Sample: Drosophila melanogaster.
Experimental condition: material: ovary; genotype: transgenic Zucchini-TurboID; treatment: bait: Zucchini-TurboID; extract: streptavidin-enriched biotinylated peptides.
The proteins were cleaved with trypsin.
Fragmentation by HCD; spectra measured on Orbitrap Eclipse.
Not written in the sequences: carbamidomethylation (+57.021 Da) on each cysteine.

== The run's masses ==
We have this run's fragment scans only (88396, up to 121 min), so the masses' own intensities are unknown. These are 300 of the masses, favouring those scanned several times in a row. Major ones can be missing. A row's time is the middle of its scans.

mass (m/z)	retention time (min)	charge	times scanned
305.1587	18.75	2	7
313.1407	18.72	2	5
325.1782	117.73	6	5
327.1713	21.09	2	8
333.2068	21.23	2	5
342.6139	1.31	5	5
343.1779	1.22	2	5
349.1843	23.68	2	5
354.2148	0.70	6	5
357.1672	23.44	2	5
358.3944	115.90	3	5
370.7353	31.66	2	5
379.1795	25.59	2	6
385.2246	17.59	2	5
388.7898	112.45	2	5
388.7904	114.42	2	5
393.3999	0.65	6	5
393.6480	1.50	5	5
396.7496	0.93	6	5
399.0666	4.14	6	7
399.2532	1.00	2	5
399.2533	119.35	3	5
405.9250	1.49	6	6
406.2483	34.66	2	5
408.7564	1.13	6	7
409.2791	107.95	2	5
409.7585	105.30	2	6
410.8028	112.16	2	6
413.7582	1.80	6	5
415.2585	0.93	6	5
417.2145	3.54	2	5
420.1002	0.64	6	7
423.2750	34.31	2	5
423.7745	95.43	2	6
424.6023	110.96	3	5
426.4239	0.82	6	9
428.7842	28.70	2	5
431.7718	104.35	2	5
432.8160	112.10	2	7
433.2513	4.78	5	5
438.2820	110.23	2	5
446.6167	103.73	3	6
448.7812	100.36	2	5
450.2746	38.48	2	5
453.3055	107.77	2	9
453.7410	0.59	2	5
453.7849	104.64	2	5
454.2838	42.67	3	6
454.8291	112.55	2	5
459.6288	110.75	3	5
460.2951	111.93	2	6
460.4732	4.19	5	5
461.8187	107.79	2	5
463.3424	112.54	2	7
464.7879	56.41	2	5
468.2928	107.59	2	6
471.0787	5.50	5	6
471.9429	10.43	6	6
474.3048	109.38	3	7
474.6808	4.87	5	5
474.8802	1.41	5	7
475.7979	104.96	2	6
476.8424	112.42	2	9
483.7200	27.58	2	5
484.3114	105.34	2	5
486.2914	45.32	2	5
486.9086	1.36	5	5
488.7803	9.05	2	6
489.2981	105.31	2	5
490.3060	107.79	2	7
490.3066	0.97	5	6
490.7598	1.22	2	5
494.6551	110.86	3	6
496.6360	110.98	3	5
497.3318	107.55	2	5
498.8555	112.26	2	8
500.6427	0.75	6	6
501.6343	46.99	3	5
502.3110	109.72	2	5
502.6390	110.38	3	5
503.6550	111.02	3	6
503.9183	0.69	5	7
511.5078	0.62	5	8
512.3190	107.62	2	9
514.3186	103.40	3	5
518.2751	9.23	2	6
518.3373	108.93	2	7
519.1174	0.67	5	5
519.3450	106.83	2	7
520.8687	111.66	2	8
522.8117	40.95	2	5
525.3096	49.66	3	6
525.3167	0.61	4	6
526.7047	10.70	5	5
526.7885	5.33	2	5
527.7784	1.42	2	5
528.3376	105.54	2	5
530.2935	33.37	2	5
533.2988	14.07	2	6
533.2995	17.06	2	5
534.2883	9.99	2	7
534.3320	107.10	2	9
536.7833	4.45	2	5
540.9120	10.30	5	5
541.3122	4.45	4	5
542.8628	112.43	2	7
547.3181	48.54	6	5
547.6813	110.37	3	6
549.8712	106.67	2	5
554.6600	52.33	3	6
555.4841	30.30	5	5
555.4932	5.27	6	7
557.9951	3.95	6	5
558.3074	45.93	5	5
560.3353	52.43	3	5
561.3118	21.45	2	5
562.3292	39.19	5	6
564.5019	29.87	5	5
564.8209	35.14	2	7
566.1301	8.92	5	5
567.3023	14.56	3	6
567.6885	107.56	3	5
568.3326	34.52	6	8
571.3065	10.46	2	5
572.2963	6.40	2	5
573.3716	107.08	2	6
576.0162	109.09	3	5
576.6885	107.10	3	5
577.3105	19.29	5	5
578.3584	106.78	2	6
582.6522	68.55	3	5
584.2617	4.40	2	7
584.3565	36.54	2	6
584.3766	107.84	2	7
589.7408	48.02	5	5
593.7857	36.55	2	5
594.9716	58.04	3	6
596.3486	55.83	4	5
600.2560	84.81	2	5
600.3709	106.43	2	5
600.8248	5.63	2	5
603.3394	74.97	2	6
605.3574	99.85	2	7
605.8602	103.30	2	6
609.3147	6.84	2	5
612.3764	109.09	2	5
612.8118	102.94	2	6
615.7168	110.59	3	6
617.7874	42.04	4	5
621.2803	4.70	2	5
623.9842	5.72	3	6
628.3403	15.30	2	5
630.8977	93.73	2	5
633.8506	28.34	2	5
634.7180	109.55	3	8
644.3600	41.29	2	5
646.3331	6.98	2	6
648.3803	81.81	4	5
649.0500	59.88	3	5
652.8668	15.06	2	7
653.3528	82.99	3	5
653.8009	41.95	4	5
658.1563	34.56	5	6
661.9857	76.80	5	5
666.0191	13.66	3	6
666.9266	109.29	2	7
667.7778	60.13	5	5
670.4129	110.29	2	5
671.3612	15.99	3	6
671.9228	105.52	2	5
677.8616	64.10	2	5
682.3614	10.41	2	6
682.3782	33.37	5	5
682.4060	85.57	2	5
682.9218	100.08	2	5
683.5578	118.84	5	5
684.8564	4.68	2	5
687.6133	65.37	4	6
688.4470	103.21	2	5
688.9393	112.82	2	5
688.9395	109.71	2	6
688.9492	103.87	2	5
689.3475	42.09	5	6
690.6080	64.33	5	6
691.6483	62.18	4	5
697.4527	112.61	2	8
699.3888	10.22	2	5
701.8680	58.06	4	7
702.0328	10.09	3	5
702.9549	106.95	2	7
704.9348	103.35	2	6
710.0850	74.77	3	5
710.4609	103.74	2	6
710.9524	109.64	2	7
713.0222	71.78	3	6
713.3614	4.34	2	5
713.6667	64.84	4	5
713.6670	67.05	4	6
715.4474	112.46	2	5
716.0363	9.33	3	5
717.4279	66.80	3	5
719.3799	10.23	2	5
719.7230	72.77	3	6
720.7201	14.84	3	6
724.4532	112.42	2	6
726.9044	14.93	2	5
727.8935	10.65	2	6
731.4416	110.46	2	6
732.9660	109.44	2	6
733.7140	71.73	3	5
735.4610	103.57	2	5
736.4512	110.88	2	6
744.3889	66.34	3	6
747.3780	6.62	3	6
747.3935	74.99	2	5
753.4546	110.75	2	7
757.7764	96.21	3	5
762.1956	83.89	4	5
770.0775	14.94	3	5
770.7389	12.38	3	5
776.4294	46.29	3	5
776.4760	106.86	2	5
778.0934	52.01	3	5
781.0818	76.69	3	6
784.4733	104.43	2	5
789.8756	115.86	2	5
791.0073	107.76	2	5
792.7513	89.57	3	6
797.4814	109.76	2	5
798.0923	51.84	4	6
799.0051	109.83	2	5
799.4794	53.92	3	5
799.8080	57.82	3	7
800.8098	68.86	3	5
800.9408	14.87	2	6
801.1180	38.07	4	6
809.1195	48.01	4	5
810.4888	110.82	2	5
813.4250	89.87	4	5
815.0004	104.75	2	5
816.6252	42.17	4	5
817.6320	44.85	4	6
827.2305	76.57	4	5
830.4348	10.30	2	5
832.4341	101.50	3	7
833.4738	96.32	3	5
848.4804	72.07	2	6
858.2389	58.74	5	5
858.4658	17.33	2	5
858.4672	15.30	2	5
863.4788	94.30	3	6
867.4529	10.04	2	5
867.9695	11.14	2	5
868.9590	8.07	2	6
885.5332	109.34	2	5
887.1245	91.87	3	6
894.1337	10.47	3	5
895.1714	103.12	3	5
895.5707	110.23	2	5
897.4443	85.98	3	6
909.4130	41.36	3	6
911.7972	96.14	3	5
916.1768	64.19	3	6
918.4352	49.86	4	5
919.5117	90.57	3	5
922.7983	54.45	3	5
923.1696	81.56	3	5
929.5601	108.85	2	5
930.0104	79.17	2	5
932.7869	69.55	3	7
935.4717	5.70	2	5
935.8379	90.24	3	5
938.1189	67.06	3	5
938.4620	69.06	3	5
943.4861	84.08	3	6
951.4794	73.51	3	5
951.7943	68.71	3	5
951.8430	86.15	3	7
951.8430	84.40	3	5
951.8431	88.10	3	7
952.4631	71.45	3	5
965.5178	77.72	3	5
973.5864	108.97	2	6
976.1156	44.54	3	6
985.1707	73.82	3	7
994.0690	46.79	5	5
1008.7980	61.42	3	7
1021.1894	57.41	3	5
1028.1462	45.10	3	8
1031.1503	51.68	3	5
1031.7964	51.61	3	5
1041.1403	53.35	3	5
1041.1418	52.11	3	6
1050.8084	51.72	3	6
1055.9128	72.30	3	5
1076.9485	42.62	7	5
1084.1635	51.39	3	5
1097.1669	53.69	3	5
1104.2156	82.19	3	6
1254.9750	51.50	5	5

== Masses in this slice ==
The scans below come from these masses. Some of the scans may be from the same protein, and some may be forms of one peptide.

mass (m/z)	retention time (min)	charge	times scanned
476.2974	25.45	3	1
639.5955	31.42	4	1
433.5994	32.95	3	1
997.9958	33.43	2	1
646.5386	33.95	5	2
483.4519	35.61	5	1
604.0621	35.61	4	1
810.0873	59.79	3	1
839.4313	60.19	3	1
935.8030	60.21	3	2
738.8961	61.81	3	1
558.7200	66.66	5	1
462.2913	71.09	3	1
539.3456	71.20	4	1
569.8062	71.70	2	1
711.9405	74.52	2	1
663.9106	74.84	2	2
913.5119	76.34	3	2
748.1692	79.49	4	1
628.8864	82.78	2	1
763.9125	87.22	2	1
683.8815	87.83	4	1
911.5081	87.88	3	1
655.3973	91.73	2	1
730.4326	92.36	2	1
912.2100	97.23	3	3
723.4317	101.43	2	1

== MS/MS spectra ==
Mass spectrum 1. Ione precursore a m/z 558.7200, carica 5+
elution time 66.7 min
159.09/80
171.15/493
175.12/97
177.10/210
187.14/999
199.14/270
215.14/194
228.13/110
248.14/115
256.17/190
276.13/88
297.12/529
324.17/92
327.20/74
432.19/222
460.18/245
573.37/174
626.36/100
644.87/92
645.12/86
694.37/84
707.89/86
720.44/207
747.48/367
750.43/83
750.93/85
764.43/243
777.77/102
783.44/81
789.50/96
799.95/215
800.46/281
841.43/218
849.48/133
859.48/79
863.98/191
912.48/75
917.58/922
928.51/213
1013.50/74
What each peak is: 573.37 [y5+], 720.44 [y6+ +F], 849.48 [y7+ +E], 783.44 [y19+++], 215.14 [b2+ +TL], 187.14 [a2+], 228.13 [internal-LGG]
Ranking:
- TLGGLEIQLRLRDYLAQEFNALKK [0.90]
From: Hypoxia up-regulated protein 1 (Grp170, O46067)

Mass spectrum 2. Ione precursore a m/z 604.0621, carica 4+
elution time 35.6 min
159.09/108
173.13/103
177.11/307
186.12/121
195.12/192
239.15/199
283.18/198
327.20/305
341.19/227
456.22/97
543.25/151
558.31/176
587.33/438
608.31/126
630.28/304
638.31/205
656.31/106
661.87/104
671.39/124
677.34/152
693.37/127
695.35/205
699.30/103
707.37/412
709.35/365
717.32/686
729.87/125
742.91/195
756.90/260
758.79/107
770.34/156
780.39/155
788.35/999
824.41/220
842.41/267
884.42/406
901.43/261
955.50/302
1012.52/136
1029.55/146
What each peak is: 341.19 [y3+ +HGK], 456.22 [y4+ +D], 543.25 [y5+ +S], 630.28 [y6+ +S], 717.32 [y7+ +S], 788.35 [y8+ +A], 901.43 [y9+ +I], 729.87 [y14++], 608.31 [b7+], 695.35 [b8+ +S], 842.41 [b9+ +F], 955.50 [b10+ +L], 1012.52 [b11+ +G], 707.37 [b14++ +KLC], 756.90 [b15++ +V], 186.12 [y2-H2O+], 699.30 [y7-H2O+], 770.34 [y8-H2O+], 884.42 [y9-NH3+], 677.34 [b8-H2O+], 824.41 [b9-H2O+]
Ranking:
- VAAHGTASFLGKLCVIASSSDHGK [0.99]
From: Proteasome-associated protein ECM29 homolog (CG8858, Q9V677)

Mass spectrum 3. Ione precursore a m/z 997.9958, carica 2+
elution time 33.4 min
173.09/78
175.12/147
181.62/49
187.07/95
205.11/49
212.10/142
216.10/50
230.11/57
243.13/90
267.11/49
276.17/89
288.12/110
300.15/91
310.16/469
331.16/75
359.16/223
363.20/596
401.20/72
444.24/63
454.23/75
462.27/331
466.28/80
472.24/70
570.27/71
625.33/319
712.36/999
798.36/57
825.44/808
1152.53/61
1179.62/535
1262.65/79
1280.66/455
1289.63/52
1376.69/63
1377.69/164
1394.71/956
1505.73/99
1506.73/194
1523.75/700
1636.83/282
What each peak is: 175.12 [y1+ +R], 276.17 [y2+ +T], 363.20 [y3+ +S], 462.27 [y4+ +V], 625.33 [y5+ +Y], 712.36 [y6+ +S], 825.44 [y7+ +L], 1179.62 [y8+ +K[+226.0776]], 1280.66 [y9+ +T], 1394.71 [y10+ +N], 1523.75 [y11+ +E], 1636.83 [y12+ +L], 173.09 [b2+ +AT], 230.11 [b3+ +G], 359.16 [b4+ +E], 472.24 [b5+ +L], 1262.65 [y9-H2O+], 1376.69 [y10-H2O+], 1377.69 [y10-NH3+], 1505.73 [y11-H2O+], 1506.73 [y11-NH3+], 212.10 [b3-H2O+], 454.23 [b5-H2O+], 798.36 [b8-H2O+], 1152.53 [b9-H2O+], 331.16 [a4+], 444.24 [a5+], 187.07 [internal-GE], 216.10 [internal-NT], 243.13 [internal-EL], 288.12 [internal-TGE], 300.15 [internal-GEL], 401.20 [internal-TGEL], 570.27 [internal-NTK[+226.0776]]
Ranking:
- ATGELENTK[+226.0776]LSYVSTR [0.90]
From: Proteasome-associated protein ECM29 homolog (CG8858, Q9V677)

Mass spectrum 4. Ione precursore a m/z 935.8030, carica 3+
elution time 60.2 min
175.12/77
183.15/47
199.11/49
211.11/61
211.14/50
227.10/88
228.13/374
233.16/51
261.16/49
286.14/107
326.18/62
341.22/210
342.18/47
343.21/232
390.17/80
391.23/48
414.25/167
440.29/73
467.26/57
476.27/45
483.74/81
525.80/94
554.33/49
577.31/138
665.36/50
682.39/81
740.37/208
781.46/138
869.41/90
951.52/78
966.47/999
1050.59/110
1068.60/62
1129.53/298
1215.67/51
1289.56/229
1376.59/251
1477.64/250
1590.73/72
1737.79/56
What each peak is: 175.12 [y1+ +R], 343.21 [y3+ +PA], 414.25 [y4+ +A], 577.31 [y5+ +Y], 740.37 [y6+ +Y], 869.41 [y7+ +E], 966.47 [y8+ +P], 483.74 [y8++], 1129.53 [y9+ +Y], 1289.56 [y10+ +C], 1376.59 [y11+ +S], 1477.64 [y12+ +T], 1590.73 [y13+ +L], 1737.79 [y14+ +F], 228.13 [b2+ +VQ], 341.22 [b3+ +I], 440.29 [b4+ +V], 682.39 [b6+ +QN], 781.46 [b7+ +V], 1068.60 [b10+ +TSV], 1215.67 [b11+ +F], 326.18 [y3-NH3+], 211.11 [b2-NH3+], 665.36 [b6-NH3+], 951.52 [b9-H2O+], 1050.59 [b10-H2O+], 199.11 [internal-PE-CO], 227.10 [internal-PE], 233.16 [internal-FL-CO], 261.16 [internal-FL], 342.18 [internal-VQN], 390.17 [internal-YPE]
Ranking:
- VQIVQNVTSVFLTSCYPEYYAPAR [0.99]
From: Proteasome-associated protein ECM29 homolog (CG8858, Q9V677)

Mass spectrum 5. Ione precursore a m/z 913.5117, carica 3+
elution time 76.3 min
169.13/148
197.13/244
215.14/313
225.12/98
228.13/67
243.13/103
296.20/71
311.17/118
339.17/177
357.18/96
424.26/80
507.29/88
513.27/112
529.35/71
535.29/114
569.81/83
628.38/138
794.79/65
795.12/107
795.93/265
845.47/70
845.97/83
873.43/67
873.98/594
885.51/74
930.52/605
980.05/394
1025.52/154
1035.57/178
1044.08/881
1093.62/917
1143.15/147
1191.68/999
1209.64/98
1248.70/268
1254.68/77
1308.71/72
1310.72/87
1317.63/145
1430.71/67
What each peak is: 529.35 [y4+], 885.51 [y8+], 628.38 [y11++ +RTL], 795.93 [y14++ +GYD], 845.47 [y15++ +V], 873.98 [y16++ +G], 930.52 [y17++ +L], 980.05 [y18++ +V], 1044.08 [y19++ +Q], 1093.62 [y20++ +V], 1143.15 [y21++ +V], 1191.68 [y22++ +P], 794.79 [y22+++], 1248.70 [y23++ +N], 243.13 [b2+ +EI], 357.18 [b3+ +N], 1035.57 [y19-NH3++], 225.12 [b2-H2O+], 339.17 [b3-H2O+], 535.29 [b5-H2O+], 215.14 [a2+], 169.13 [internal-PV-CO], 197.13 [internal-PV], 228.13 [internal-IN], 296.20 [internal-PVV], 311.17 [internal-NPV], 424.26 [internal-INPV], 795.12 [y22+++ isotope], 845.97 [y15++ isotope]
Ranking:
- EINPVVQVLGVGYDRTLGGLEIQLR [0.99]
From: Hypoxia up-regulated protein 1 (Grp170, O46067)

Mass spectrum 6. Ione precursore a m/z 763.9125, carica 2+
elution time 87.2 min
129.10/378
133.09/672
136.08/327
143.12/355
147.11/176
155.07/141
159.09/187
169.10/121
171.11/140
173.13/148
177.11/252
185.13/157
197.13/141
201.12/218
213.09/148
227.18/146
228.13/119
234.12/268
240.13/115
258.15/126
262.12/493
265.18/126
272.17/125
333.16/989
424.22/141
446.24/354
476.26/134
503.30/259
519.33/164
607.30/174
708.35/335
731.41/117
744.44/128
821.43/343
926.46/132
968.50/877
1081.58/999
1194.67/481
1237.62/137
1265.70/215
What each peak is: 272.17 [y2+ +PR], 476.26 [y4+ +GF], 607.30 [y5+ +M], 708.35 [y6+ +T], 821.43 [y7+ +I], 968.50 [y8+ +F], 1081.58 [y9+ +I], 1194.67 [y10+ +I], 1265.70 [y11+ +A], 262.12 [b2+ +NF], 333.16 [b3+ +A], 446.24 [b4+ +I], 234.12 [a2+], 185.13 [internal-AI], 227.18 [internal-II]
Ranking:
- NFAIIFITMGFPR [0.99]
From: Proteasome-associated protein ECM29 homolog (CG8858, Q9V677)

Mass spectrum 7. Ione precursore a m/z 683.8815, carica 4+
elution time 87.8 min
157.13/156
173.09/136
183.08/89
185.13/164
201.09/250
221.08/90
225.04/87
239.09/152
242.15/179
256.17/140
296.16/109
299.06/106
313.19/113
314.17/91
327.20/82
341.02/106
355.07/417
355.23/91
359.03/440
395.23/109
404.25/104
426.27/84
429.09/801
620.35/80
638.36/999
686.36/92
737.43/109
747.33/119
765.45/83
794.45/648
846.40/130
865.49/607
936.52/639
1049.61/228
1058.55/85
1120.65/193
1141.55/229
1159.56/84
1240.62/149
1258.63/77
What each peak is: 404.25 [y4+], 638.36 [y6+ +PH], 737.43 [y7+ +V], 794.45 [y8+ +G], 865.49 [y9+ +A], 936.52 [y10+ +A], 1049.61 [y11+ +L], 1120.65 [y12+ +A], 201.09 [b2+ +EA], 314.17 [b3+ +I], 1159.56 [b10+], 1258.63 [b11+ +V], 686.36 [b12++ +L], 620.35 [y6-H2O+], 183.08 [b2-H2O+], 296.16 [b3-H2O+], 395.23 [b4-H2O+], 765.45 [b7-H2O+], 1141.55 [b10-H2O+], 1240.62 [b11-H2O+], 173.09 [a2+], 157.13 [internal-AI-CO], 185.13 [internal-AI], 242.15 [internal-AAV], 256.17 [internal-LAA], 313.19 [internal-AAVA], 327.20 [internal-ALAA], 355.23 [internal-VLAA]
Ranking:
- EAIVEKICTDVLAAVALAAGVPHSGLK [0.99]
From: Proteasome-associated protein ECM29 homolog (CG8858, Q9V677)

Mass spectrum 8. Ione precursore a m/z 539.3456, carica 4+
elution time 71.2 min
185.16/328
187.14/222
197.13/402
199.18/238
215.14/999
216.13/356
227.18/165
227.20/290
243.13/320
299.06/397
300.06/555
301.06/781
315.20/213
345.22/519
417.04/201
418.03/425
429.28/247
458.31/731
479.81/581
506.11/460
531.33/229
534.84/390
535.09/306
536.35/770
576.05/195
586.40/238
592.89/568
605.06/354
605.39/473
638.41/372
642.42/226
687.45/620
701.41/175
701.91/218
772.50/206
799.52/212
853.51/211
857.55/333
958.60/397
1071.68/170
What each peak is: 345.22 [y3+ +IGR], 458.31 [y4+ +I], 586.40 [y5+ +K], 687.45 [y6+ +T], 857.55 [y8+ +GI], 429.28 [y8++], 958.60 [y9+ +T], 479.81 [y9++], 1071.68 [y10+ +L], 536.35 [y10++], 592.89 [y11++ +I], 642.42 [y12++ +V], 799.52 [y15++ +VSK], 576.05 [y16+++ +K], 605.06 [y17+++ +S], 243.13 [b2+ +EL], 853.51 [b8-H2O+], 215.14 [a2+], 534.84 [precursor-H2O++++], 535.09 [precursor-NH3++++], 199.18 [internal-IL-CO], 216.13 [internal-SK], 227.18 [internal-IL], 315.20 [internal-VSK], 605.39 [y17+++ isotope]
Ranking:
- ELVSKVSKVILTGITKIIGR [0.99]
From: Proteasome-associated protein ECM29 homolog (CG8858, Q9V677)

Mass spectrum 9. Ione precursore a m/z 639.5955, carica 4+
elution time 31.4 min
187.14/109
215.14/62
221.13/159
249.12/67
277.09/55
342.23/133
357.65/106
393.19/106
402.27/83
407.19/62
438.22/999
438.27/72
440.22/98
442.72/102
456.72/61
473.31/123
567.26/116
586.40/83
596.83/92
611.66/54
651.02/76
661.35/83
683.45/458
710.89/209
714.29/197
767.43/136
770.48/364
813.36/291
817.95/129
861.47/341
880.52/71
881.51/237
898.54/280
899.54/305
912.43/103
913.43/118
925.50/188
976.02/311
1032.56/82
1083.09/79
What each peak is: 596.83 [y9++], 661.35 [y10++ +E], 710.89 [y11++ +V], 767.43 [y12++ +I], 817.95 [y13++ +T], 861.47 [y14++ +S], 925.50 [y15++ +Q], 976.02 [y16++ +T], 651.02 [y16+++], 1032.56 [y17++ +L], 1083.09 [y18++ +T]
Ranking:
- AATFTLTQSTIVEKRLTQNNYR [0.90]
From: Helicase with zinc finger, isoform B (Helz, Q9VUH9)

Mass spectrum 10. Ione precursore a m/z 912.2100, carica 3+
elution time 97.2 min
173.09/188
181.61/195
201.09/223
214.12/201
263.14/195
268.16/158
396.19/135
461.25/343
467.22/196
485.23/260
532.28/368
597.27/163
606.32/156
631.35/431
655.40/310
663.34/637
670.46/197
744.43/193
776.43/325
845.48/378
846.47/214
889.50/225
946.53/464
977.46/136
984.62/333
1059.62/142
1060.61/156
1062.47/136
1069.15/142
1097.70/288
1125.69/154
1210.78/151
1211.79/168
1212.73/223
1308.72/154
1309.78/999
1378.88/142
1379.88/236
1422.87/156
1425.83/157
What each peak is: 606.32 [y6+], 663.34 [y7+ +G], 776.43 [y8+ +I], 889.50 [y9+ +L], 1212.73 [y12+ +PIL], 1309.78 [y13+ +P], 655.40 [y13++], 1422.87 [y14+ +L], 1069.15 [y21++], 1125.69 [y22++ +I], 201.09 [b2+ +EA], 485.23 [b5+ +VNA], 1425.83 [b14+], 396.19 [b4-H2O+], 467.22 [b5-H2O+], 173.09 [a2+], 214.12 [internal-VN], 268.16 [internal-IGP]
Ranking:
- EAVNAITTALSIKLPPILLIGPFGTGK [0.90]
From: Helicase with zinc finger, isoform B (Helz, Q9VUH9)
Likely co-fragmented peptide: FAYNTGPLMGMATAFTLTTLVATNAR (3+, m/z 911.80): 461.25 [y4+], 532.28 [y5+], 597.27 [b5+], 631.35 [y6+], 744.43 [y7+], 845.48 [y8+], 946.53 [y9+], 1059.62 [y10+]

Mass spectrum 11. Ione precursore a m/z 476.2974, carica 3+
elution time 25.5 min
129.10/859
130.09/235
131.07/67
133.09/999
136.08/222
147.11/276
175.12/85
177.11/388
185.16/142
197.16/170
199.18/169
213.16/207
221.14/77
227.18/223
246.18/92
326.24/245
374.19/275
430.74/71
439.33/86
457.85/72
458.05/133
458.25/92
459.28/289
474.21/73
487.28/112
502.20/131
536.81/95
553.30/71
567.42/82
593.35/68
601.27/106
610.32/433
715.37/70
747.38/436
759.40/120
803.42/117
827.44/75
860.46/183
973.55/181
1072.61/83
What each peak is: 147.11 [y1+ +K], 246.18 [y2+ +V], 553.30 [y5+ +SGY], 610.32 [y6+ +G], 747.38 [y7+ +H], 374.19 [y7++], 860.46 [y8+ +I], 430.74 [y8++], 973.55 [y9+ +L], 487.28 [y9++], 1072.61 [y10+ +V], 536.81 [y10++], 593.35 [y11++ +L], 567.42 [b5+], 129.10 [y1-H2O+], 130.09 [y1-NH3+], 326.24 [internal-LLV], 439.33 [internal-LLVL], 136.08 [imm Y]
Ranking:
- KLLVLIHGSGYVK [0.99]
From: FAM172 family protein homolog CG10038 (CG10038, Q95RN0)

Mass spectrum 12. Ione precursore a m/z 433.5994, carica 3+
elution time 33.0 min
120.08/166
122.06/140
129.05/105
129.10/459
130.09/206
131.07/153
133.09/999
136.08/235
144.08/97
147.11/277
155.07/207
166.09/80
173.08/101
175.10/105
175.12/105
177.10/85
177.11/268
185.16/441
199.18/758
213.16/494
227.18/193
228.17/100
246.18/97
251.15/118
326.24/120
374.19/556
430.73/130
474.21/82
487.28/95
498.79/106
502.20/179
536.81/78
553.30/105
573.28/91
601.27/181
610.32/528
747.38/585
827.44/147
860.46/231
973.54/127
Relative to scan 11, this peptide measures about 128.09 Da lighter. The peaks in common include that scan's y6+, y7+, y7++, y8+, y8++, y9+, y9++ and y10++.
What each peak is: 147.11 [y1+ +K], 246.18 [y2+ +V], 553.30 [y5+ +SGY], 610.32 [y6+ +G], 747.38 [y7+ +H], 374.19 [y7++], 860.46 [y8+ +I], 430.73 [y8++], 973.54 [y9+ +L], 487.28 [y9++], 536.81 [y10++ +V], 227.18 [b2+ +LL], 326.24 [b3+ +V], 129.10 [y1-H2O+], 130.09 [y1-NH3+], 228.17 [y2-H2O+], 199.18 [a2+], 185.16 [internal-LV-CO], 213.16 [internal-LV], 251.15 [internal-IH], 136.08 [imm Y]
Ranking:
- LLVLIHGSGYVK [0.99]
From: FAM172 family protein homolog CG10038 (CG10038, Q95RN0)

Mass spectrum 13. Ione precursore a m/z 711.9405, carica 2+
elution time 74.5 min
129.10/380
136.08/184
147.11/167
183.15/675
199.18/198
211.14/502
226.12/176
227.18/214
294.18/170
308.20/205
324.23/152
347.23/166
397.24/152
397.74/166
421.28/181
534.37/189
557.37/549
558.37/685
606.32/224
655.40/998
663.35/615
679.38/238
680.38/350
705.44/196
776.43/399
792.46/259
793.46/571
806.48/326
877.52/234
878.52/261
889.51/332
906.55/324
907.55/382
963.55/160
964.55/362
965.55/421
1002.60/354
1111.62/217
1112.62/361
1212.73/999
Relative to scan 10, the neutral mass is about 1311.74 Da lighter. The peaks in common include scan 10's y6+, y7+, y8+, y9+, y12+ and y13++.
What each peak is: 147.11 [y1+ +K], 606.32 [y6+], 663.35 [y7+ +G], 776.43 [y8+ +I], 889.51 [y9+ +L], 1002.60 [y10+ +L], 1212.73 [y12+ +PI], 655.40 [y13++ +P], 211.14 [b2+ +LP], 308.20 [b3+ +P], 421.28 [b4+ +I], 534.37 [b5+ +L], 129.10 [y1-H2O+], 183.15 [a2+], 199.18 [internal-IL-CO], 227.18 [internal-IL], 324.23 [internal-PIL]
Ranking:
- LPPILLIGPFGTGK [0.99]
From: Helicase with zinc finger, isoform B (Helz, Q9VUH9)

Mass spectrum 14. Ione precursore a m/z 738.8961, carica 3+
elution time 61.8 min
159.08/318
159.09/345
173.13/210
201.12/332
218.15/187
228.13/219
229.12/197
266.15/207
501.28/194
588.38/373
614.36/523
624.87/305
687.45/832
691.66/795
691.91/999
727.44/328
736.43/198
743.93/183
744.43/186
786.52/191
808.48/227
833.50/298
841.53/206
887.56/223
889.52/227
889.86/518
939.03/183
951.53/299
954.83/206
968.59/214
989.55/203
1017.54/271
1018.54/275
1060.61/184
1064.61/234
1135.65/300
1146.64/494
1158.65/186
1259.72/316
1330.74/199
What each peak is: nothing assigned
Ranking: not identified
Some peaks fit a peptide that may have been co-isolated: DDILRIYQKVQLIIATPGR (3+, m/z 738.10): 501.28 [y5+], 614.36 [y6+], 727.44 [y7+], 968.59 [y9+], 1017.54 [b8+]

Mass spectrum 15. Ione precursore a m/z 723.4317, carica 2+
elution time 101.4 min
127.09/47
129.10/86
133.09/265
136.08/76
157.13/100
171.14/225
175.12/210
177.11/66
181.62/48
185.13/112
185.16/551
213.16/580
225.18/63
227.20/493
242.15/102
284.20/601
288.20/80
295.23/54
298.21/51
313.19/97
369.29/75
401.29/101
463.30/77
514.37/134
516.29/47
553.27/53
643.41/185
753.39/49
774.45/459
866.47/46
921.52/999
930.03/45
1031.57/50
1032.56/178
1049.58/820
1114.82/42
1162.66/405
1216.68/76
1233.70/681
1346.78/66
What each peak is: 175.12 [y1+ +R], 288.20 [y2+ +L], 401.29 [y3+ +L], 514.37 [y4+ +L], 643.41 [y5+ +E], 774.45 [y6+ +M], 921.52 [y7+ +F], 1049.58 [y8+ +Q], 1162.66 [y9+ +L], 1233.70 [y10+ +A], 1346.78 [y11+ +L], 213.16 [b2+ +VL], 284.20 [b3+ +A], 1031.57 [y8-H2O+], 1032.56 [y8-NH3+], 516.29 [y8-H2O++], 1216.68 [y10-NH3+], 185.16 [a2+], 157.13 [internal-LA-CO], 185.13 [internal-LA], 242.15 [internal-LQ], 298.21 [internal-LAL], 313.19 [internal-ALQ]
Ranking:
- VLALQFMELLLR [0.99]
From: Proteasome-associated protein ECM29 homolog (CG8858, Q9V677)

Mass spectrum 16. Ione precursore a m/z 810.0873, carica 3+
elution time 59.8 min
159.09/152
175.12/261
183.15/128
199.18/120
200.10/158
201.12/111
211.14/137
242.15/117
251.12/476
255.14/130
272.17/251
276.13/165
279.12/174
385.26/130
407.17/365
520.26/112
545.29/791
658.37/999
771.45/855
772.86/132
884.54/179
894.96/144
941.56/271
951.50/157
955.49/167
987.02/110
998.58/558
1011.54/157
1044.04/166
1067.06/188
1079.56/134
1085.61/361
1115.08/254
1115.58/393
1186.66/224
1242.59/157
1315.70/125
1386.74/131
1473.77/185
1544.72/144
What each peak is: 175.12 [y1+ +R], 894.96 [y16++], 951.50 [y17++ +I], 987.02 [y18++ +A], 1044.04 [y19++ +N], 1079.56 [y20++ +A], 1115.08 [y21++ +A], 200.10 [b2+ +AQ], 1115.58 [y21++ isotope]
Ranking:
- AQAANAIQTIATRLSSSLDEPDR [0.90]
From: Proteasome-associated protein ECM29 homolog (CG8858, Q9V677)

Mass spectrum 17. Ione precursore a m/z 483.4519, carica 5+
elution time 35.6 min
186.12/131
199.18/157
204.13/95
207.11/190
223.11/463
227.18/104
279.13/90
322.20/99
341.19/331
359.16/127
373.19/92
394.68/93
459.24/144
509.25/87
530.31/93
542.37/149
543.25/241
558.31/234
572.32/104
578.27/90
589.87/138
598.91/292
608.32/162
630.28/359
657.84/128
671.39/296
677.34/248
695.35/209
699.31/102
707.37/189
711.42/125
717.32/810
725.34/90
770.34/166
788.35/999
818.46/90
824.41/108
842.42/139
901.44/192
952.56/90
Same neutral mass as scan 2, in a different charge state and at about the same time. The peaks in common include scan 2's b9+, b14++, y3+, y5+, y6+, y7+, y8+ and y9+.
What each peak is: 204.13 [y2+ +GK], 341.19 [y3+ +H], 543.25 [y5+ +SD], 630.28 [y6+ +S], 717.32 [y7+ +S], 359.16 [y7++], 788.35 [y8+ +A], 394.68 [y8++], 901.44 [y9+ +I], 608.32 [b7+], 695.35 [b8+ +S], 842.42 [b9+ +F], 707.37 [b14++], 186.12 [y2-H2O+], 699.31 [y7-H2O+], 770.34 [y8-H2O+], 677.34 [b8-H2O+], 824.41 [b9-H2O+], 373.19 [internal-LCV], 459.24 [internal-GKLC]
Ranking:
- VAAHGTASFLGKLCVIASSSDHGK [0.90]
From: Proteasome-associated protein ECM29 homolog (CG8858, Q9V677)

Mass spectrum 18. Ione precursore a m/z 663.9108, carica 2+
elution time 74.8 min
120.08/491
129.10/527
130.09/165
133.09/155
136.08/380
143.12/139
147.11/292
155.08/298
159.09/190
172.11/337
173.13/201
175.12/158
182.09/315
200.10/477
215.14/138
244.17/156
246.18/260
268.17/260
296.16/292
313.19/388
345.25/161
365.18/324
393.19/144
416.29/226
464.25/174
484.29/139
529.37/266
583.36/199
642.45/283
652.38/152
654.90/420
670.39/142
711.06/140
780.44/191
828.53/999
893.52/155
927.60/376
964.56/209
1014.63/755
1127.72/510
What each peak is: 147.11 [y1+ +K], 246.18 [y2+ +V], 345.25 [y3+ +V], 416.29 [y4+ +A], 529.37 [y5+ +L], 642.45 [y6+ +L], 828.53 [y7+ +W], 927.60 [y8+ +V], 1014.63 [y9+ +S], 1127.72 [y10+ +I], 200.10 [b2+ +QA], 313.19 [b3+ +I], 129.10 [y1-H2O+], 130.09 [y1-NH3+], 182.09 [b2-H2O+], 296.16 [b3-NH3+], 780.44 [b7-H2O+], 893.52 [b8-H2O+], 964.56 [b9-H2O+], 172.11 [a2+], 654.90 [precursor-H2O++], 484.29 [internal-WLLA], 159.09 [imm W]
Ranking:
- QAISVWLLAVVK [0.99]
From: Proteasome-associated protein ECM29 homolog (CG8858, Q9V677)

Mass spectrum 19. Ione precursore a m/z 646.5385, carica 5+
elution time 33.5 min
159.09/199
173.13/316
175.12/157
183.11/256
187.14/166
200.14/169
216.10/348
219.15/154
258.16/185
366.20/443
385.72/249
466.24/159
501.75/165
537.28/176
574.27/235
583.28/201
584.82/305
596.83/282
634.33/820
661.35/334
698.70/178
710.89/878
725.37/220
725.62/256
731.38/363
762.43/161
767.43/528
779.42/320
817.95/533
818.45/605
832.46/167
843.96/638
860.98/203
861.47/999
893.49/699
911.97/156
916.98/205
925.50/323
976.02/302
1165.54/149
Against scan 9, the neutral mass is about 673.30 Da heavier. Shared peaks include scan 9's y9++, y10++, y11++, y12++, y13++, y14++, y15++ and y16++.
What each peak is: 175.12 [y1+ +R], 596.83 [y9++], 661.35 [y10++ +E], 710.89 [y11++ +V], 767.43 [y12++ +I], 817.95 [y13++ +T], 861.47 [y14++ +S], 925.50 [y15++ +Q], 976.02 [y16++ +T], 1165.54 [b10+], 583.28 [b10++], 916.98 [y15-NH3++], 574.27 [b10-H2O++], 818.45 [y13++ isotope]
Ranking:
- YPCPRAATFTLTQSTIVEKRLTQNNYR [0.90]
From: Helicase with zinc finger, isoform B (Helz, Q9VUH9)
Likely co-fragmented peptide: AAVHSQLTLLIRGQYSNPPAYGAR (4+, m/z 646.60): 466.24 [b5+], 537.28 [y5+], 634.33 [y6+], 731.38 [y7+]

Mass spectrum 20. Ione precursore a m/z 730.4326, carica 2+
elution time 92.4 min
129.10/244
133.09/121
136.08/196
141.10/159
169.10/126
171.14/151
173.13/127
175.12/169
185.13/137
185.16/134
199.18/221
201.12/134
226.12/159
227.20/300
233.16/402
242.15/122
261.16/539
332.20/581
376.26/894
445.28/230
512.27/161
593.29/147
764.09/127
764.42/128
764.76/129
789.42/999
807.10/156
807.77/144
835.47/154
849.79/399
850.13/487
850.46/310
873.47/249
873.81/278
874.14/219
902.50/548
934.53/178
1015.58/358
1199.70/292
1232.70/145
What each peak is: 593.29 [y5+], 789.42 [y7+ +PV], 902.50 [y8+ +L], 1015.58 [y9+ +L], 1199.70 [y11+ +AL], 261.16 [b2+ +LF], 332.20 [b3+ +A], 445.28 [b4+ +L], 129.10 [y1-H2O+], 233.16 [a2+], 512.27 [internal-PVLSD]
Ranking:
- LFALLLPVLSDMK [0.99]
From: Proteasome-associated protein ECM29 homolog (CG8858, Q9V677)

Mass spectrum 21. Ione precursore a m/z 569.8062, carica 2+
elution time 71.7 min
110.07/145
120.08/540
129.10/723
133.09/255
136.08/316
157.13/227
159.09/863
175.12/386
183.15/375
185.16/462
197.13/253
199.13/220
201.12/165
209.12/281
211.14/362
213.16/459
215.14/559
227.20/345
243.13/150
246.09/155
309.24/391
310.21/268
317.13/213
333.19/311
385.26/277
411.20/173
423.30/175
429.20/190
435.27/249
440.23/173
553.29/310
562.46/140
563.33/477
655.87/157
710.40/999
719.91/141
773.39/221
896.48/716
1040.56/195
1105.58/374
What each peak is: 175.12 [y1+ +R], 435.27 [y3+ +LF], 563.33 [y4+ +Q], 710.40 [y5+ +F], 896.48 [y6+ +W], 243.13 [b2+ +EL], 440.23 [y6-NH3++], 411.20 [b3-H2O+], 215.14 [a2+], 120.08 [imm F], 159.09 [imm W]
Ranking:
- ELWFQLFR [0.99]
From: Proteasome-associated protein ECM29 homolog (CG8858, Q9V677)

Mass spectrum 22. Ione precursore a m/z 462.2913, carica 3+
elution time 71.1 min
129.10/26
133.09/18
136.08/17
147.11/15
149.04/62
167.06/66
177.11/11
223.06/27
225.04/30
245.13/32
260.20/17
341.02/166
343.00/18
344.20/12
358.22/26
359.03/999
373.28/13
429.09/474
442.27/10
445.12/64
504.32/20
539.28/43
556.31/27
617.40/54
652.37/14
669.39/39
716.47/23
What each peak is: 147.11 [y1+ +K], 260.20 [y2+ +I], 373.28 [y3+ +L], 504.32 [y4+ +M], 617.40 [y5+ +L], 716.47 [y6+ +V], 442.27 [b4+], 556.31 [b5+ +N], 669.39 [b6+ +I], 129.10 [y1-H2O+], 539.28 [b5-NH3+], 652.37 [b6-NH3+]
Ranking:
- KEALNIVLMLIK [0.90]
From: Proteasome-associated protein ECM29 homolog (CG8858, Q9V677)

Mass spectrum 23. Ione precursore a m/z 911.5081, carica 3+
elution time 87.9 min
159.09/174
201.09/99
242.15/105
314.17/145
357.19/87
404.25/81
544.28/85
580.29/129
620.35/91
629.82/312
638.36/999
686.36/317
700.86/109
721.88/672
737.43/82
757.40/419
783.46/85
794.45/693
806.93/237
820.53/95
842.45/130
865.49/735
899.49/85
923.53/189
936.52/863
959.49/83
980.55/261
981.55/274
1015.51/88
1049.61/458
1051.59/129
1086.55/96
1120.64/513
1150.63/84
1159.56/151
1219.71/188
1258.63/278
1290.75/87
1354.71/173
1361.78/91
The same neutral mass as scan 7, in a different charge state and at about the same time. Recurring here: that scan's y4+, y6+, y7+, y8+, y9+, y10+, y11+ and y12+.
What each peak is: 404.25 [y4+], 638.36 [y6+ +PH], 737.43 [y7+ +V], 794.45 [y8+ +G], 865.49 [y9+ +A], 936.52 [y10+ +A], 1049.61 [y11+ +L], 1120.64 [y12+ +A], 1219.71 [y13+ +V], 1290.75 [y14+ +A], 1361.78 [y15+ +A], 201.09 [b2+ +EA], 314.17 [b3+ +I], 783.46 [b7+], 1159.56 [b10+ +CTD], 580.29 [b10++], 1258.63 [b11+ +V], 629.82 [b11++], 686.36 [b12++ +L], 721.88 [b13++ +A], 757.40 [b14++ +A], 806.93 [b15++ +V], 842.45 [b16++ +A], 620.35 [y6-H2O+], 242.15 [internal-AAV]
Ranking:
- EAIVEKICTDVLAAVALAAGVPHSGLK [0.98]
From: Proteasome-associated protein ECM29 homolog (CG8858, Q9V677)

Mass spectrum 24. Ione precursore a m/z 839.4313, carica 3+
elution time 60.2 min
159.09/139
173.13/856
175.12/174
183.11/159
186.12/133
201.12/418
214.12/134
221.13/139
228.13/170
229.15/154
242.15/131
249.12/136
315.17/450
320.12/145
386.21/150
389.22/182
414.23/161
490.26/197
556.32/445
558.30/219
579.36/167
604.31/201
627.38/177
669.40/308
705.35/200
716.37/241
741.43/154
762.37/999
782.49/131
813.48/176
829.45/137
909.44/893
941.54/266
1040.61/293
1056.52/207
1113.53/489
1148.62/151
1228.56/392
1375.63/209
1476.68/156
What each peak is: 389.22 [y3+ +NQK], 490.26 [y4+ +T], 604.31 [y5+ +N], 705.35 [y6+ +T], 762.37 [y7+ +G], 909.44 [y8+ +F], 1056.52 [y9+ +F], 1113.53 [y10+ +G], 1228.56 [y11+ +D], 1375.63 [y12+ +F], 1476.68 [y13+ +T], 201.12 [b2+ +SI], 315.17 [b3+ +N], 414.23 [b4+ +V], 813.48 [b8+], 941.54 [b9+ +Q], 1040.61 [b10+ +V], 183.11 [b2-H2O+], 173.13 [a2+], 186.12 [internal-KG], 214.12 [internal-NV], 221.13 [internal-TF-CO], 228.13 [internal-IN], 242.15 [internal-LQ], 249.12 [internal-TF], 320.12 [internal-FDG]
Ranking:
- SINVTKGLQVTFDGFFGTNTNQK [0.99]
From: Proteasome-associated protein ECM29 homolog (CG8858, Q9V677)

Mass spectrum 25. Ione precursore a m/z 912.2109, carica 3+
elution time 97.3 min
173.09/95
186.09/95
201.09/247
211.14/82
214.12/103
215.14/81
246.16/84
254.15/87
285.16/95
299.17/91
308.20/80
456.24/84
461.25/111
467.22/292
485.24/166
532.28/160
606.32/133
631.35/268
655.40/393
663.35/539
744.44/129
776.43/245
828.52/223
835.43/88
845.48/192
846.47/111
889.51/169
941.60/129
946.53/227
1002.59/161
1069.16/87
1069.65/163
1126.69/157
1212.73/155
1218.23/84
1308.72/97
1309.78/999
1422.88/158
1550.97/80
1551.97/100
Same precursor as scan 10 and at about the same time. Shared peaks include that scan's y7+, y8+, y9+, y12+, y13+, y13++, y14+ and y21++.
What each peak is: 606.32 [y6+], 663.35 [y7+ +G], 776.43 [y8+ +I], 889.51 [y9+ +L], 1002.59 [y10+ +L], 1212.73 [y12+ +PI], 1309.78 [y13+ +P], 655.40 [y13++], 1422.88 [y14+ +L], 1550.97 [y15+ +K], 1069.16 [y21++], 1218.23 [y24++ +NAI], 201.09 [b2+ +EA], 485.24 [b5+ +VNA], 467.22 [b5-H2O+], 173.09 [a2+], 186.09 [internal-NA], 211.14 [internal-LP], 214.12 [internal-VN], 215.14 [internal-IT], 285.16 [internal-AVN], 299.17 [internal-NAI], 308.20 [internal-LPP], 1069.65 [y21++ isotope], 1551.97 [y15+ isotope]
Ranking:
- EAVNAITTALSIKLPPILLIGPFGTGK [0.99]
From: Helicase with zinc finger, isoform B (Helz, Q9VUH9)
Likely co-fragmented peptide: FAYNTGPLMGMATAFTLTTLVATNAR (3+, m/z 911.80): 246.16 [y2+], 461.25 [y4+], 532.28 [y5+], 631.35 [y6+], 744.44 [y7+], 845.48 [y8+], 946.53 [y9+]

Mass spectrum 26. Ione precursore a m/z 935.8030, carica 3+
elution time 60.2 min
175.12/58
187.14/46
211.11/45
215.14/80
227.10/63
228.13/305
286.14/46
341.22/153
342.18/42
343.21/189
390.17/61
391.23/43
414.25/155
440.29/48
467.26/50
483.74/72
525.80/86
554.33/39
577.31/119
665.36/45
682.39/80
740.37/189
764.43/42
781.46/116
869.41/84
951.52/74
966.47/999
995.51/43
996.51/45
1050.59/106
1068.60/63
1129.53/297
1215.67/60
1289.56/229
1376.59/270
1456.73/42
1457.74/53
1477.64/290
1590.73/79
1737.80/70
Same precursor as scan 4 and at about the same time. Recurring here: that scan's y8+, y8++, y9+, y10+, y11+, y12+, y13+ and y14+.
What each peak is: 175.12 [y1+ +R], 343.21 [y3+ +PA], 414.25 [y4+ +A], 577.31 [y5+ +Y], 740.37 [y6+ +Y], 869.41 [y7+ +E], 966.47 [y8+ +P], 483.74 [y8++], 1129.53 [y9+ +Y], 1289.56 [y10+ +C], 1376.59 [y11+ +S], 1477.64 [y12+ +T], 1590.73 [y13+ +L], 1737.80 [y14+ +F], 228.13 [b2+ +VQ], 341.22 [b3+ +I], 440.29 [b4+ +V], 682.39 [b6+ +QN], 781.46 [b7+ +V], 1068.60 [b10+ +TSV], 1215.67 [b11+ +F], 211.11 [b2-NH3+], 665.36 [b6-NH3+], 764.43 [b7-NH3+], 951.52 [b9-H2O+], 1050.59 [b10-H2O+], 187.14 [internal-LT-CO], 215.14 [internal-LT], 227.10 [internal-PE], 342.18 [internal-VQN], 390.17 [internal-YPE]
Ranking:
- VQIVQNVTSVFLTSCYPEYYAPAR [0.99]
From: Proteasome-associated protein ECM29 homolog (CG8858, Q9V677)

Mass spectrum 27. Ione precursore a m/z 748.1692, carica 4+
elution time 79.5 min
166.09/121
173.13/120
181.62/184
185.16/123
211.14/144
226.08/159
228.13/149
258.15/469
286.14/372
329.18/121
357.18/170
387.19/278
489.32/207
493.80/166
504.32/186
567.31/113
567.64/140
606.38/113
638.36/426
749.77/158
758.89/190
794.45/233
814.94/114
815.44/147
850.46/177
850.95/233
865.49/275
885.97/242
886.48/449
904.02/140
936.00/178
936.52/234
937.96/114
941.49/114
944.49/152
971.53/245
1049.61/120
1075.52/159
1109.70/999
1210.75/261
Compared with scan 23, the neutral mass is about 257.15 Da heavier. Recurring here: that scan's y6+, y8+, y9+, y10+ and y11+. Shifted by that mass, divided by the ion's charge: scan 23's b12++ to 814.94 (b14++ here), b13++ to 850.46 (b15++ here), b14++ to 885.97 (b16++ here).
What each peak is: 638.36 [y6+], 794.45 [y8+ +GV], 865.49 [y9+ +A], 936.52 [y10+ +A], 1049.61 [y11+ +L], 814.94 [b14++], 850.46 [b15++ +A], 567.31 [b15+++], 885.97 [b16++ +A], 228.13 [internal-AGV], 258.15 [internal-SGL], 567.64 [b15+++ isotope], 815.44 [b14++ isotope], 850.95 [b15++ isotope], 886.48 [b16++ isotope]
Ranking:
- TREAIVEKICTDVLAAVALAAGVPHSGLK [0.90]
From: Proteasome-associated protein ECM29 homolog (CG8858, Q9V677)

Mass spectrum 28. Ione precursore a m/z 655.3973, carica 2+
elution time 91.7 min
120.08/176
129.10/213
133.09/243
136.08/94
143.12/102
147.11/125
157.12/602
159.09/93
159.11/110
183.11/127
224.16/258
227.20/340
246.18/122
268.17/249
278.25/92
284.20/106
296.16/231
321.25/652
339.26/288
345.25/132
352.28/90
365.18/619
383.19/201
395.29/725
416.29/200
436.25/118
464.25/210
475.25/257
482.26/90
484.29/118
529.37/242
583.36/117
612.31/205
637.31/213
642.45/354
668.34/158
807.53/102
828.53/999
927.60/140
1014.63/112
Against scan 18, the neutral mass is about 17.03 Da lighter. Recurring here: scan 18's y2+, y3+, y4+, y5+, y6+, y7+, y8+ and y9+. Moved by the same mass: that scan's b3+ to 296.16.
What each peak is: 147.11 [y1+ +K], 246.18 [y2+ +V], 345.25 [y3+ +V], 416.29 [y4+ +A], 529.37 [y5+ +L], 642.45 [y6+ +L], 828.53 [y7+ +W], 927.60 [y8+ +V], 1014.63 [y9+ +S], 296.16 [b3+ +[-17.0265]-QAI], 383.19 [b4+ +S], 482.26 [b5+ +V], 668.34 [b6+ +W], 129.10 [y1-H2O+], 365.18 [b4-H2O+], 464.25 [b5-H2O+], 268.17 [a3+], 284.20 [internal-LAV], 484.29 [internal-WLLA], 159.09 [imm W]
Ranking:
- [-17.0265]-QAISVWLLAVVK [0.99]
From: Proteasome-associated protein ECM29 homolog (CG8858, Q9V677)

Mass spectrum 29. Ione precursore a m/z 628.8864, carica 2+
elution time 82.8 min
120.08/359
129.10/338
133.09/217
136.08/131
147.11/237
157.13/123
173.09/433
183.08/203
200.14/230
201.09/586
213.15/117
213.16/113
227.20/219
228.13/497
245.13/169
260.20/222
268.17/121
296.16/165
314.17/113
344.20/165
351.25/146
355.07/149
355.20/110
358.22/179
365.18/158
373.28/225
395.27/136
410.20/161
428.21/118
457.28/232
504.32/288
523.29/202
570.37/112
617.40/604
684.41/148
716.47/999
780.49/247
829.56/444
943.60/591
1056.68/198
Compared with scan 22, this peptide measures about 128.09 Da lighter. Shared peaks include scan 22's y1+, y2+, y3+, y4+, y5+ and y6+. Shifted by that mass: scan 22's b4+ to 314.17 (b3+ here), b5+ to 428.21 (b4+ here).
What each peak is: 147.11 [y1+ +K], 260.20 [y2+ +I], 373.28 [y3+ +L], 504.32 [y4+ +M], 617.40 [y5+ +L], 716.47 [y6+ +V], 829.56 [y7+ +I], 943.60 [y8+ +N], 1056.68 [y9+ +L], 201.09 [b2+ +EA], 314.17 [b3+ +L], 428.21 [b4+ +N], 129.10 [y1-H2O+], 183.08 [b2-H2O+], 296.16 [b3-H2O+], 410.20 [b4-H2O+], 523.29 [b5-H2O+], 173.09 [a2+], 200.14 [internal-LN-CO], 213.16 [internal-IV], 228.13 [internal-LN], 245.13 [internal-LM], 344.20 [internal-VLM], 358.22 [internal-LML], 457.28 [internal-IVLM]
Ranking:
- EALNIVLMLIK [0.99]
From: Proteasome-associated protein ECM29 homolog (CG8858, Q9V677)

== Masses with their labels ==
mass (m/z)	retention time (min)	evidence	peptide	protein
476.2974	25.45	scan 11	KLLVLIHGSGYVK	CG10038
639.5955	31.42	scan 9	AATFTLTQSTIVEKRLTQNNYR	Helz
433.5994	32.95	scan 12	LLVLIHGSGYVK	CG10038
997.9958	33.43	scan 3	ATGELENTK[+226.0776]LSYVSTR	CG8858
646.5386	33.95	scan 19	YPCPRAATFTLTQSTIVEKRLTQNNYR	Helz
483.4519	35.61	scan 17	VAAHGTASFLGKLCVIASSSDHGK	CG8858
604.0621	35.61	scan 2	VAAHGTASFLGKLCVIASSSDHGK	CG8858
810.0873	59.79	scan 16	AQAANAIQTIATRLSSSLDEPDR	CG8858
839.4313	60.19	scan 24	SINVTKGLQVTFDGFFGTNTNQK	CG8858
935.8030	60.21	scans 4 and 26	VQIVQNVTSVFLTSCYPEYYAPAR	CG8858
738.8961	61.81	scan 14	unknown	-
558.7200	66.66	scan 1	TLGGLEIQLRLRDYLAQEFNALKK	Grp170
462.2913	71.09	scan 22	KEALNIVLMLIK	CG8858
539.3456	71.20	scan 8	ELVSKVSKVILTGITKIIGR	CG8858
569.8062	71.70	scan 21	ELWFQLFR	CG8858
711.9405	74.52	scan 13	LPPILLIGPFGTGK	Helz
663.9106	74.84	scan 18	QAISVWLLAVVK	CG8858
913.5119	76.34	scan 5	EINPVVQVLGVGYDRTLGGLEIQLR	Grp170
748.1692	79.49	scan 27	TREAIVEKICTDVLAAVALAAGVPHSGLK	CG8858
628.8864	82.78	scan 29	EALNIVLMLIK	CG8858
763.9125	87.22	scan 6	NFAIIFITMGFPR	CG8858
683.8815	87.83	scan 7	EAIVEKICTDVLAAVALAAGVPHSGLK	CG8858
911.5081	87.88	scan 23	EAIVEKICTDVLAAVALAAGVPHSGLK	CG8858
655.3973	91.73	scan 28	[-17.0265]-QAISVWLLAVVK	CG8858
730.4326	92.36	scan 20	LFALLLPVLSDMK	CG8858
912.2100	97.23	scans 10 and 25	EAVNAITTALSIKLPPILLIGPFGTGK	Helz
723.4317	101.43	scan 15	VLALQFMELLLR	CG8858

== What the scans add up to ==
- Scans 1 and 5: 2 peptides of Hypoxia up-regulated protein 1 (Grp170, O46067). These scans cover residues 242-280 of its 923 residues.
- Scans 2, 3, 4, 6, 7, 8, 15, 16, 17, 18, 20, 21, 22, 23, 24, 26, 27, 28 and 29: 15 peptides of Proteasome-associated protein ECM29 homolog (CG8858, Q9V677). These scans cover residues 93-105, 132-144, 310-332, 335-346, 351-370, 476-499, 960-971, 1226-1233, 1244-1267, 1325-1340, 1563-1585 and 1797-1837 of its 1890 residues.
- Scans 9, 10, 13, 19 and 25: 4 peptides of Helicase with zinc finger, isoform B (Helz, Q9VUH9). These scans cover residues 593-619 and 812-838 of its 2103 residues.
- Scans 11 and 12: 2 peptides of FAM172 family protein homolog CG10038 (CG10038, Q95RN0). These scans cover residues 126-138 of its 325 residues.